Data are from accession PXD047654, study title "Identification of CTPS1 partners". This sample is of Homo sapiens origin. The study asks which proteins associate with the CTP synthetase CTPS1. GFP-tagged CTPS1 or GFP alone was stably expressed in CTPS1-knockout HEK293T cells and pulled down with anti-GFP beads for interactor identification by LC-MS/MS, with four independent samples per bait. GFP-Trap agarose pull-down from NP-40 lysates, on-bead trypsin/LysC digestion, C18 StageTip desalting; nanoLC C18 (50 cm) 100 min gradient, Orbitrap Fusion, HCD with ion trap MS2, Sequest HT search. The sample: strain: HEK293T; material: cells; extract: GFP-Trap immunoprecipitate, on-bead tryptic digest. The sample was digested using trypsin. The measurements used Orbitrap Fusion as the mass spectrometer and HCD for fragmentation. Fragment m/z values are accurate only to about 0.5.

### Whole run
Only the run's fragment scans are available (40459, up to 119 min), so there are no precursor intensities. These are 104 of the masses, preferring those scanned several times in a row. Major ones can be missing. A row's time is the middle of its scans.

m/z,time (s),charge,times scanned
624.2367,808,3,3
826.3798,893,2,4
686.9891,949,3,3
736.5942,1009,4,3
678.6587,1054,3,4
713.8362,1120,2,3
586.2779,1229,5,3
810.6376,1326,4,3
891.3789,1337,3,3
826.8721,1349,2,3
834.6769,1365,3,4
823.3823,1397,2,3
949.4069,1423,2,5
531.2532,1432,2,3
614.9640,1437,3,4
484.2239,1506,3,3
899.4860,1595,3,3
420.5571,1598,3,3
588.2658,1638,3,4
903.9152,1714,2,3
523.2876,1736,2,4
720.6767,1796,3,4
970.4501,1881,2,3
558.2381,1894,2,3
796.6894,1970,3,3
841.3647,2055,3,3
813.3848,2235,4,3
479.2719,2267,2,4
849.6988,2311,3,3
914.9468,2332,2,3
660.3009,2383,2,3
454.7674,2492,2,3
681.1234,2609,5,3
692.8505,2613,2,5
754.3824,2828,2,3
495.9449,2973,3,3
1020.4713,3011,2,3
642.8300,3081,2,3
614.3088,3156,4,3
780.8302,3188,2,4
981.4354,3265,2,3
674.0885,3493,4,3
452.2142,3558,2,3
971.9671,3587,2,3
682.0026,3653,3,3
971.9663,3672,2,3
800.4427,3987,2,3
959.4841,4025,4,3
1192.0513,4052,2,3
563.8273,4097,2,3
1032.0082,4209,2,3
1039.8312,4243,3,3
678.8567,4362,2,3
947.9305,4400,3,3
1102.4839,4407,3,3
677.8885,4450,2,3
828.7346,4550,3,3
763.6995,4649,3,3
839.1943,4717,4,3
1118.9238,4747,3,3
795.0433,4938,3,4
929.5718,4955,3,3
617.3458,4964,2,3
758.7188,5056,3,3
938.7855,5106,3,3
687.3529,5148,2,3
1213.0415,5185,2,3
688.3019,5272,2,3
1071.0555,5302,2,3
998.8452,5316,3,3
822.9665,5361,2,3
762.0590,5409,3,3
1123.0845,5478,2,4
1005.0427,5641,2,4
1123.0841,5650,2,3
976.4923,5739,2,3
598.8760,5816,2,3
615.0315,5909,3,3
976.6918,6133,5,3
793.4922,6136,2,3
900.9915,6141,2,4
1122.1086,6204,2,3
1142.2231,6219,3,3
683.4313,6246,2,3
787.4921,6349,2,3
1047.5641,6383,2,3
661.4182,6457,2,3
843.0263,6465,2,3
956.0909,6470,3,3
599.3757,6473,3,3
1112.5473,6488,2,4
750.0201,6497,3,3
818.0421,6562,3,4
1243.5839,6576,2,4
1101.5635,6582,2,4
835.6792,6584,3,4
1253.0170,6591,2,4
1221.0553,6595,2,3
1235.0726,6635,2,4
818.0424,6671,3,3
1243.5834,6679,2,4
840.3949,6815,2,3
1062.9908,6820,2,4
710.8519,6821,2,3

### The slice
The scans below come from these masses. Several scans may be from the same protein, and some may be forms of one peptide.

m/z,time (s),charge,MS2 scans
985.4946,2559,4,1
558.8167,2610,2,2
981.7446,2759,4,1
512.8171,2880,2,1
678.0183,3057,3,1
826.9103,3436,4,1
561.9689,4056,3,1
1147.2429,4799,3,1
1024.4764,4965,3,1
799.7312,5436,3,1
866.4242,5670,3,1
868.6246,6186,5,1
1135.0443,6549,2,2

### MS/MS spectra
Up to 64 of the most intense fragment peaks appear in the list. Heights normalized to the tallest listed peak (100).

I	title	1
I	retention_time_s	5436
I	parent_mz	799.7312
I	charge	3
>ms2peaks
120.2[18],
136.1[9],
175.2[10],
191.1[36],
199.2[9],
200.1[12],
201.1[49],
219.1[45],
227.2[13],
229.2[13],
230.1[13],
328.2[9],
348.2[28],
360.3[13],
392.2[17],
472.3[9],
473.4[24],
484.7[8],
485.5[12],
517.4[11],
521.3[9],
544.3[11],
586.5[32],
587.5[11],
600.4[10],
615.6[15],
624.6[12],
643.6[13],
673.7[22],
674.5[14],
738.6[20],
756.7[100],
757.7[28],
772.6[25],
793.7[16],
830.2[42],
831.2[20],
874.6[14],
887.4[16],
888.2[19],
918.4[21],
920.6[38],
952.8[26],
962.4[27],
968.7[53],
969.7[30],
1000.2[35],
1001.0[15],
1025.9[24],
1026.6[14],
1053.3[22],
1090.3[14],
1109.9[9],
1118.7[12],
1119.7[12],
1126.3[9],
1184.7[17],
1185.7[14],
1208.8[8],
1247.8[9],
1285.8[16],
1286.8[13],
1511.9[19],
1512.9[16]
Peak labels: 360.3 = y3 +GRK; 473.4 = y4 +L; 586.5 = y5 +I; 772.6 = y6 +W; 968.7 = y8 +PV; 1184.7 = y10 +SE; 1285.8 = y11 +T; 643.6 = y11++; 1511.9 = y13 +PE; 756.7 = y13++; 830.2 = y14++ +F; 1025.9 = y17++ +FED; 1090.3 = y18++ +E; 219.1 = b2 +FA; 348.2 = b3 +E; 1126.3 = b19++; 201.1 = b2-H2O; 191.1 = a2; 120.2 = imm F; 587.5 = y5 13C; 969.7 = y8 13C; 1185.7 = y10 13C; 1286.8 = y11 13C; 1512.9 = y13 13C
Suggested sequence: FAEFEDFPETSEPVWILGRK - 99%

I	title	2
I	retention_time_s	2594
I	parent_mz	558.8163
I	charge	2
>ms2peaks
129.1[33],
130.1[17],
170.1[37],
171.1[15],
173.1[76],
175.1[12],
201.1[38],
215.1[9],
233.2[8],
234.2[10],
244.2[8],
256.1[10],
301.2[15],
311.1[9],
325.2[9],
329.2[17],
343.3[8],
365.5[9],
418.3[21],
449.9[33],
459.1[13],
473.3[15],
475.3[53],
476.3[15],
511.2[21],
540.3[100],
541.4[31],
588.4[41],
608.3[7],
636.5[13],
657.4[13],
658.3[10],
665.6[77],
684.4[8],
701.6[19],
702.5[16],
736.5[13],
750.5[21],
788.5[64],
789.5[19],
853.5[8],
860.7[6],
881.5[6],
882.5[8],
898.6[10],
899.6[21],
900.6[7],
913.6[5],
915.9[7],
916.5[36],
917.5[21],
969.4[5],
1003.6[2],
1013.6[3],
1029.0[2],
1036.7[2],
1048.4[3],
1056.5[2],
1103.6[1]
Peak labels: 234.2 = y2 +SK; 418.3 = y4 +PS; 475.3 = y5 +G; 588.4 = y6 +L; 701.6 = y7 +L; 788.5 = y8 +S; 916.5 = y9 +Q; 459.1 = y9++; 201.1 = b2 +SL; 329.2 = b3 +Q; 129.1 = y1-H2O; 684.4 = y7-NH3; 898.6 = y9-H2O; 899.6 = y9-NH3; 449.9 = y9-H2O++; 311.1 = b3-H2O; 173.1 = a2; 301.2 = a3; 476.3 = y5 13C; 789.5 = y8 13C; 900.6 = y9-NH3 13C; 917.5 = y9 13C
Suggested sequence: SLQSLLGPSSK - 99%

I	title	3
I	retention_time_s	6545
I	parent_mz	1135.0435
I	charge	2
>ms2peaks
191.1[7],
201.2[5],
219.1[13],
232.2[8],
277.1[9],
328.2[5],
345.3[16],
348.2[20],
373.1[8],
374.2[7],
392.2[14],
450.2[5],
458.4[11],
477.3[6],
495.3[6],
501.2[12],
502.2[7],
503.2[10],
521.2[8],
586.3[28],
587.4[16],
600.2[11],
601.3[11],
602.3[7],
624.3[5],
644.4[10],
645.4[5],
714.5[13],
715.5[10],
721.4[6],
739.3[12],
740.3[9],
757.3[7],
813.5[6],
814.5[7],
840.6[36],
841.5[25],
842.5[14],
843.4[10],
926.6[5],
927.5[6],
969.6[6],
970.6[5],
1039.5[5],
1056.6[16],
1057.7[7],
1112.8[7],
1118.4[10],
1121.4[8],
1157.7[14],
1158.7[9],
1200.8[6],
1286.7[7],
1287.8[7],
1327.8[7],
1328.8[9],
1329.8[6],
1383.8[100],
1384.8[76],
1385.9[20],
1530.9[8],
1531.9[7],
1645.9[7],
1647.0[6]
Compared with scan 1, this peptide measures about 128.10 Da lighter. Shared peaks include that scan's b2 and b3. Moved by the same mass: that scan's y3 to 232.2 (y2 here), y4 to 345.3 (y3 here), y5 to 458.4 (y4 here), y6 to 644.4 (y5 here), y8 to 840.6 (y7 here).
Peak labels: 232.2 = y2 +GR; 345.3 = y3 +L; 458.4 = y4 +I; 644.4 = y5 +W; 840.6 = y7 +PV; 969.6 = y8 +E; 1056.6 = y9 +S; 1157.7 = y10 +T; 1286.7 = y11 +E; 1383.8 = y12 +P; 1530.9 = y13 +F; 1645.9 = y14 +D; 219.1 = b2 +FA; 348.2 = b3 +E; 495.3 = b4 +F; 624.3 = b5 +E; 739.3 = b6 +D; 328.2 = y3-NH3; 1039.5 = y9-NH3; 814.5 = y14-H2O++; 201.2 = b2-H2O; 477.3 = b4-H2O; 721.4 = b6-H2O; 191.1 = a2; 645.4 = y5 13C; 841.5 = y7 13C; 1057.7 = y9 13C; 1158.7 = y10 13C; 1287.8 = y11 13C; 1384.8 = y12 13C; 1531.9 = y13 13C; 1647.0 = y14 13C
Suggested sequence: FAEFEDFPETSEPVWILGR - 99%

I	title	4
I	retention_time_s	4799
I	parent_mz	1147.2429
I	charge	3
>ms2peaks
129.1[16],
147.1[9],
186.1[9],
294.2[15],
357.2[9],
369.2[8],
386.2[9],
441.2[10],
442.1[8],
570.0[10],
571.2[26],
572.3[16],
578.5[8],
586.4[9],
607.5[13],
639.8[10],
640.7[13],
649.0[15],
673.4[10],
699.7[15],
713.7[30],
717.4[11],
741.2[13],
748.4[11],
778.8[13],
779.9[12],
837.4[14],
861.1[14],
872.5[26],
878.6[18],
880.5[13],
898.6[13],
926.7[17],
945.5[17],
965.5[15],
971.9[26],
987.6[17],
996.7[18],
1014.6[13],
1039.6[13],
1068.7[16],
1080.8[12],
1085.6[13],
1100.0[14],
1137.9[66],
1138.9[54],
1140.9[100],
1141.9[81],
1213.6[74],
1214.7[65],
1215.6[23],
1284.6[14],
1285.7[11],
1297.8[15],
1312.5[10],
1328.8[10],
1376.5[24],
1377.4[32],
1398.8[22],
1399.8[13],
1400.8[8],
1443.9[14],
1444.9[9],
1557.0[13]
Peak labels: 147.1 = y1 +K; 294.2 = y2 +F; 441.2 = y3 +F; 872.5 = y8; 987.6 = y9 +D; 1213.6 = y11 +PE; 607.5 = y11++; 1398.8 = y13 +GK; 926.7 = b9; 1039.6 = b10 +L; 570.0 = b11++ +V; 649.0 = b13++ +GT; 1443.9 = b14 +F; 1557.0 = b15 +I; 971.9 = b18++ +QQE; 1284.6 = b24++; 129.1 = y1-H2O; 713.7 = b14-H2O++; 1140.9 = parent-H2O+++; 1214.7 = y11 13C; 1399.8 = y13 13C; 1444.9 = b14 13C
Suggested sequence: LSGSARPQELVGTFIQQEVGKPEDEASGSFFK as its M+1 isotope - 55%; LSGSARPQELVGTFIQQ(deam)EVGKPEDEASGSFFK - 20%; LSGSARPQELVGTFIQ(deam)QEVGKPEDEASGSFFK - 15%

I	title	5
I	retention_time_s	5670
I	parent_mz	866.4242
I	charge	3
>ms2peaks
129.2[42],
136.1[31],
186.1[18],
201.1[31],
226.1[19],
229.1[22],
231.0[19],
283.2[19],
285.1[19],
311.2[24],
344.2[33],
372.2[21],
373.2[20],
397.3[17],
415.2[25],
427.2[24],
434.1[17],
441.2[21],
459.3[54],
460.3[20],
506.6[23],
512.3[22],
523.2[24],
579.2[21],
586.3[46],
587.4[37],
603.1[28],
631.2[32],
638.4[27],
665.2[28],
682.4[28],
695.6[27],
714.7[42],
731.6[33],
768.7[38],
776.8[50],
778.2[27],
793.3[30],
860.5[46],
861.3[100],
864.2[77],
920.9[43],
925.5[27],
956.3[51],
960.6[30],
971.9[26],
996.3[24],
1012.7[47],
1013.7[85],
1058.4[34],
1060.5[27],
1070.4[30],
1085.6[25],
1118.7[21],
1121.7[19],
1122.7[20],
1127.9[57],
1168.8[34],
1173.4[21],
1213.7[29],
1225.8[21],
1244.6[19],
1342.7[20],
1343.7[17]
Peak labels: 372.2 = y3 +PQK; 1085.6 = y10; 579.2 = y11++ +A; 1213.7 = y12 +G; 1342.7 = y13 +E; 793.3 = y15++ +EI; 864.2 = y17++ +AA; 956.3 = y19++ +AL; 1070.4 = y21++ +LD; 1127.9 = y22++ +D; 231.0 = b2 +DD; 344.2 = b3 +I; 459.3 = b4 +D; 129.2 = y1-H2O; 1118.7 = y22-H2O++; 441.2 = b4-H2O; 920.9 = y18++ or b19++; 1013.7 = y20++ or b10; 860.5 = parent-H2O+++; 460.3 = b4 13C; 1343.7 = y13 13C
Suggested sequence: DDIDLDALAAEIEGAGAAKEQEPQK - 99%

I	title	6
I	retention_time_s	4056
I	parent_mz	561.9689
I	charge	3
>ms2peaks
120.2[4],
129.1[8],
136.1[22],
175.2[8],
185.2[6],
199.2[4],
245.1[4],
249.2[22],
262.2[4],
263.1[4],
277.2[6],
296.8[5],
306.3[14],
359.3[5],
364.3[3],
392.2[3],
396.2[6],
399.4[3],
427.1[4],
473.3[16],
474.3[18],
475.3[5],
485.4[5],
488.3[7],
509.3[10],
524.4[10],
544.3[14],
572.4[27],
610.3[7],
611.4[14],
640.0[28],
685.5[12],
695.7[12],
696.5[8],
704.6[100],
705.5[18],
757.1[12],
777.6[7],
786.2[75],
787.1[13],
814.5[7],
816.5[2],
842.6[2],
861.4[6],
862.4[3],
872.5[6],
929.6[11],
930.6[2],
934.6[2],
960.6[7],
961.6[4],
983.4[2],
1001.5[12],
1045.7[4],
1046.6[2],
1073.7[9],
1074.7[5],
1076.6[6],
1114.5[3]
Peak labels: -
Suggested sequence: none found

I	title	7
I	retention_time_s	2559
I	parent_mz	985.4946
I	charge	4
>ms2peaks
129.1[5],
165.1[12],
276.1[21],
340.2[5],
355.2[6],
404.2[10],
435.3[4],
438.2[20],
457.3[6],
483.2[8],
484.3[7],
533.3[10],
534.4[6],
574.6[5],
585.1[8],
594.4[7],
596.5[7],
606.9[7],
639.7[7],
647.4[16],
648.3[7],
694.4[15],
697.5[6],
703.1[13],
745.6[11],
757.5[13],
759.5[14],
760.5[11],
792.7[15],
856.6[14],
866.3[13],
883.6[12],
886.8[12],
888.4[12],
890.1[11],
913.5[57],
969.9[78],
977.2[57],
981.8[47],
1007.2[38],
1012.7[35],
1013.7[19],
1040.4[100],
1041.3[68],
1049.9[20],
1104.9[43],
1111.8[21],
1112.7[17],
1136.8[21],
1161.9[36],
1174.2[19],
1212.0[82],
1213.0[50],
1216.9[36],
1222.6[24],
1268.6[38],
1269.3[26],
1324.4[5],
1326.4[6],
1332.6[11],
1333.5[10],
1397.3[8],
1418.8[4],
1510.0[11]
Peak labels: 438.2 = y4; 594.4 = y5 +R; 757.5 = y6 +Y; 856.6 = y7 +V; 913.5 = y8 +G; 457.3 = y8++; 1012.7 = y9 +V; 1111.8 = y10 +V; 1418.8 = y13 +HAV; 1040.4 = y18++; 1104.9 = y19++ +E; 1212.0 = y21++ +TL; 1268.6 = y22++ +L; 1332.6 = y23++ +Q; 276.1 = b2 +M(ox)Q; 404.2 = b3 +Q; 533.3 = b4 +E; 647.4 = b5 +N; 574.6 = b9++; 703.1 = b11++ +EQ; 759.5 = b12++ +L; 886.8 = b21+++; 129.1 = y1-H2O; 648.3 = b5 13C; 1013.7 = y9 13C; 1112.7 = y10 13C
Suggested sequence: M(ox)QQENM(ox)KPQEQLTLEPYERDHAVVVGVYRPPPK - 99%

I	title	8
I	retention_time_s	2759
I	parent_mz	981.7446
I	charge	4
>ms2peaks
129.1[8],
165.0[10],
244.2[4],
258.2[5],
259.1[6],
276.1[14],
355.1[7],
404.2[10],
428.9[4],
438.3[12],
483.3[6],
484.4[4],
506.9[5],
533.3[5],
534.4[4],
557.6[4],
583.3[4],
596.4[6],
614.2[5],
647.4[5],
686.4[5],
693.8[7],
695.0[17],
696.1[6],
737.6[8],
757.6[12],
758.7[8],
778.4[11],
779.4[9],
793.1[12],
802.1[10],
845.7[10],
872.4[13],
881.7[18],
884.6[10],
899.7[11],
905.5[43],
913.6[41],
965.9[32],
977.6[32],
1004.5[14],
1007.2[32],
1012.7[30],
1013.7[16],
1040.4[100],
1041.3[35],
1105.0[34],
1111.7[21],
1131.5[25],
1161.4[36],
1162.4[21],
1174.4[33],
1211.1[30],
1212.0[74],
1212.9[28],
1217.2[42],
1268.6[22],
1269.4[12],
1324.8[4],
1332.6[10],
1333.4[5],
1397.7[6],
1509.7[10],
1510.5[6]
Against scan 7, the neutral mass is about 15.00 Da lighter. The peaks in common include scan 7's y8, y9, y10, y18++, y19++, y21++, y22++ and y23++.
Peak labels: 244.2 = y2 +PK; 438.3 = y4 +PP; 757.6 = y6 +YR; 428.9 = y7++ +V; 913.6 = y8 +G; 1012.7 = y9 +V; 506.9 = y9++; 1111.7 = y10 +V; 1040.4 = y18++; 1105.0 = y19++ +E; 1161.4 = y20++ +L; 1212.0 = y21++ +T; 1268.6 = y22++ +L; 1332.6 = y23++ +Q; 1509.7 = y26++ +PQE; 1007.2 = y26+++; 1174.4 = y30+++; 1217.2 = y31+++ +Q; 276.1 = b2 +M(ox)Q; 404.2 = b3 +Q; 533.3 = b4 +E; 647.4 = b5 +N; 778.4 = b6 +M; 695.0 = b11++; 802.1 = b13++ +LT; 905.5 = b22+++; 1004.5 = b25+++ +VVV; 129.1 = y1-H2O; 258.2 = b2-H2O; 259.1 = b2-NH3; 1131.5 = b9 or y29+++; 977.6 = parent-H2O++++; 1013.7 = y9 13C
Suggested sequence: M(ox)QQENMKPQEQLTLEPYER(cit)DHAVVVGVYRPPPK - 70%; M(ox)QQENMKPQEQLTLEPYERDHAVVVGVYRPPPK as its M+1 isotope - 15%; something else - 15%

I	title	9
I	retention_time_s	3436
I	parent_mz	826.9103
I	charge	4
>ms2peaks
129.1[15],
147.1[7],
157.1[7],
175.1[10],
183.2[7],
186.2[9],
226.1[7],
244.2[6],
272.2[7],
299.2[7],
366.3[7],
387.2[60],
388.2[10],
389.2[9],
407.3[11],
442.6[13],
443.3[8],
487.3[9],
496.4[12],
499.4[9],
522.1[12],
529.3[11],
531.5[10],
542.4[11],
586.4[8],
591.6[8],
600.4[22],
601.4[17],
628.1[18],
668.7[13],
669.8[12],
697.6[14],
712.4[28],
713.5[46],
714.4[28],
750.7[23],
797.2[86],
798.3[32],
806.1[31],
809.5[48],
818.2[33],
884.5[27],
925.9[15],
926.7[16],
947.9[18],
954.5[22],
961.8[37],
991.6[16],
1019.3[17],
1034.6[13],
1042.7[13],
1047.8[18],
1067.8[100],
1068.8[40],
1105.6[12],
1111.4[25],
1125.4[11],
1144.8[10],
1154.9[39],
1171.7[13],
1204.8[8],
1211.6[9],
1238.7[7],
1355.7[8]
Peak labels: 175.1 = y1 +R; 542.4 = y6; 1042.7 = y11; 522.1 = y11++; 628.1 = y13++ +PD; 797.2 = y16++ +PQL; 961.8 = y19++ +AEE; 1019.3 = y20++ +D; 1067.8 = y21++ +P; 1111.4 = y22++ +S; 1154.9 = y23++ +S; 407.3 = b8++; 499.4 = b10++ +AL; 1171.7 = b12 +SS; 586.4 = b12++; 157.1 = y1-H2O; 299.2 = y3-H2O; 809.5 = y8-H2O; 1355.7 = a14; 884.5 = y9 or b9; 925.9 = y18++ or y28+++; 1211.6 = y24++ or b24++
Suggested sequence: SGRNDGLLALSSPDAEEPQLPDGTGREGPAAAR - 90%

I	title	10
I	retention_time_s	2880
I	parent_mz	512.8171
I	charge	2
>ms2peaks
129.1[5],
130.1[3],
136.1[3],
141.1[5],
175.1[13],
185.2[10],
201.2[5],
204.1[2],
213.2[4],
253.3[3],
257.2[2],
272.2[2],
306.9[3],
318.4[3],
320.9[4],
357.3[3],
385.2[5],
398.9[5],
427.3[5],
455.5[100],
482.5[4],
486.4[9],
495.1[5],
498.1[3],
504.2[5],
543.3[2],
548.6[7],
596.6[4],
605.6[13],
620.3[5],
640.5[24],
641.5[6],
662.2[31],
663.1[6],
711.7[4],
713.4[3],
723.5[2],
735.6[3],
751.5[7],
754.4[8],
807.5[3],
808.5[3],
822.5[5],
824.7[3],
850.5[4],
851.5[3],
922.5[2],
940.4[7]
Peak labels: 175.1 = y1 +R; 272.2 = y2 +P; 385.2 = y3 +L; 754.4 = y6 +LKQ; 640.5 = b6; 850.5 = b8 +LP; 253.3 = b3-H2O; 735.6 = b7-H2O; 822.5 = a8; 851.5 = b8 13C
Suggested sequence: QAALKQLPR - 99%

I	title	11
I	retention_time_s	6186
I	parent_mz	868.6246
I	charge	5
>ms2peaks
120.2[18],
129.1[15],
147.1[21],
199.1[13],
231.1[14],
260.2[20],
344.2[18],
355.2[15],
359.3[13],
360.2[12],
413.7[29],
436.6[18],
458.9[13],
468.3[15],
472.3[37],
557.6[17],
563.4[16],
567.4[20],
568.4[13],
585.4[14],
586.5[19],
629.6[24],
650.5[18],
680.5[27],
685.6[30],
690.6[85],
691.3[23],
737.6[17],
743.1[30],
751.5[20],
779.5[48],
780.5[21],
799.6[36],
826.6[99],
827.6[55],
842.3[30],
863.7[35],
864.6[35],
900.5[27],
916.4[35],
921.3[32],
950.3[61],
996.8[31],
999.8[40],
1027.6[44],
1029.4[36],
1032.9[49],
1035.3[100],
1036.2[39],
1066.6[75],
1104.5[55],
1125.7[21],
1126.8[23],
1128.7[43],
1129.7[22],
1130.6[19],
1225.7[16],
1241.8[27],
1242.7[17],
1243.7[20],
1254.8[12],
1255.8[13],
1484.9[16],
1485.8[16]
Peak labels: -
Suggested sequence: unknown

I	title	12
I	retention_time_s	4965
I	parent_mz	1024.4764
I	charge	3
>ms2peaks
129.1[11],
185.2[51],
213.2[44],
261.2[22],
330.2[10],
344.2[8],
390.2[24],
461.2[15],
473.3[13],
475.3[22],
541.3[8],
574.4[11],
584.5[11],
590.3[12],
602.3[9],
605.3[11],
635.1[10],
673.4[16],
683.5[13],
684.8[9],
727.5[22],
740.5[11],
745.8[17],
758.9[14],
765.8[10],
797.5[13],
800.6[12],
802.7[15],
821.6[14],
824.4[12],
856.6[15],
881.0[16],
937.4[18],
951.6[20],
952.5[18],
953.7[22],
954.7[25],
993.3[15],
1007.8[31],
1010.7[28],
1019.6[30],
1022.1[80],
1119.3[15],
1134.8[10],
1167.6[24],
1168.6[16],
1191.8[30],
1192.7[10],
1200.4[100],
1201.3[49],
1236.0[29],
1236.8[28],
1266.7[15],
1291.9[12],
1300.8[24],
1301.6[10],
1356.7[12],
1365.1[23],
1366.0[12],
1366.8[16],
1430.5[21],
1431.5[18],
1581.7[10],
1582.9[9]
Peak labels: -
Suggested sequence: no confident match

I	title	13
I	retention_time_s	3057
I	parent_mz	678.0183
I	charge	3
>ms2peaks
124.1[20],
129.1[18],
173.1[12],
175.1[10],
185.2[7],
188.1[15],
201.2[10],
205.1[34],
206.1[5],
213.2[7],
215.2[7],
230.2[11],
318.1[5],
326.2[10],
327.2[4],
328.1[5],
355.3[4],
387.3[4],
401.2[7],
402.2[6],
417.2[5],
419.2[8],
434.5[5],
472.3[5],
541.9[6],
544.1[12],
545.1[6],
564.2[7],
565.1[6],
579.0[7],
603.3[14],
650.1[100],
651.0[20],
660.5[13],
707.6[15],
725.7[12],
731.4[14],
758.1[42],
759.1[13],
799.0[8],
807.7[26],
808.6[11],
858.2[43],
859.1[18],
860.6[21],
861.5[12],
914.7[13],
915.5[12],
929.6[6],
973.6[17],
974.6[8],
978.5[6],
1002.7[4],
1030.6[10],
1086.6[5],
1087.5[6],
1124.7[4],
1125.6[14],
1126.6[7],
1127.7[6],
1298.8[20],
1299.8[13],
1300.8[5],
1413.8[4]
Peak labels: 175.1 = y1 +R; 603.3 = y5; 731.4 = y6 +K; 860.6 = y7 +E; 973.6 = y8 +I; 1086.6 = y9 +L; 544.1 = y9++; 1298.8 = y11 +PD; 650.1 = y11++; 1413.8 = y12 +D; 707.6 = y12++; 758.1 = y13++ +T; 807.7 = y14++ +V; 858.2 = y15++ +T; 914.7 = y16++ +I; 205.1 = b2 +GM(ox); 318.1 = b3 +I; 419.2 = b4 +T; 929.6 = b17++; 188.1 = b2-NH3; 861.5 = y7 13C; 974.6 = y8 13C; 1299.8 = y11 13C
Suggested sequence: GM(ox)ITVTDPDLIEKSNLNR - 99%

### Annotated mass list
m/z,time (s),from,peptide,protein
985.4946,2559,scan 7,M(ox)QQENM(ox)KPQEQLTLEPYERDHAVVVGVYRPPPK,FBL
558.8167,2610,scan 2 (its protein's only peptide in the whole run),SLQSLLGPSSK,CORO7 (rests on one peptide)
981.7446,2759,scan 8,M(ox)QQENMKPQEQLTLEPYER(cit)DHAVVVGVYRPPPK (uncertain),FBL
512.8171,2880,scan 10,QAALKQLPR,HROB
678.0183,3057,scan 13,GM(ox)ITVTDPDLIEKSNLNR,UBA6
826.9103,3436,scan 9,SGRNDGLLALSSPDAEEPQLPDGTGREGPAAAR,a variant or close relative of SEC16A
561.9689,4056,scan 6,unknown,-
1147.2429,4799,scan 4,LSGSARPQELVGTFIQQEVGKPEDEASGSFFK as its M+1 isotope (modification uncertain),SEC16A
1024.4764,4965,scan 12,unknown,-
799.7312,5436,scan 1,FAEFEDFPETSEPVWILGRK,ATG4B
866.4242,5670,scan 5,DDIDLDALAAEIEGAGAAKEQEPQK,EIF5B
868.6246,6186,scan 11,unknown,-
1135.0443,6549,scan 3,FAEFEDFPETSEPVWILGR,ATG4B

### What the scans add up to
- Scans 1 and 3: 2 peptides of Cysteine protease ATG4B (ATG4B, Q9Y4P1). These scans cover residues 13-32 of its 393 residues.
- Scans 4 and 9: 2 peptides of Protein transport protein Sec16A (SEC16A, O15027) or of its close relatives.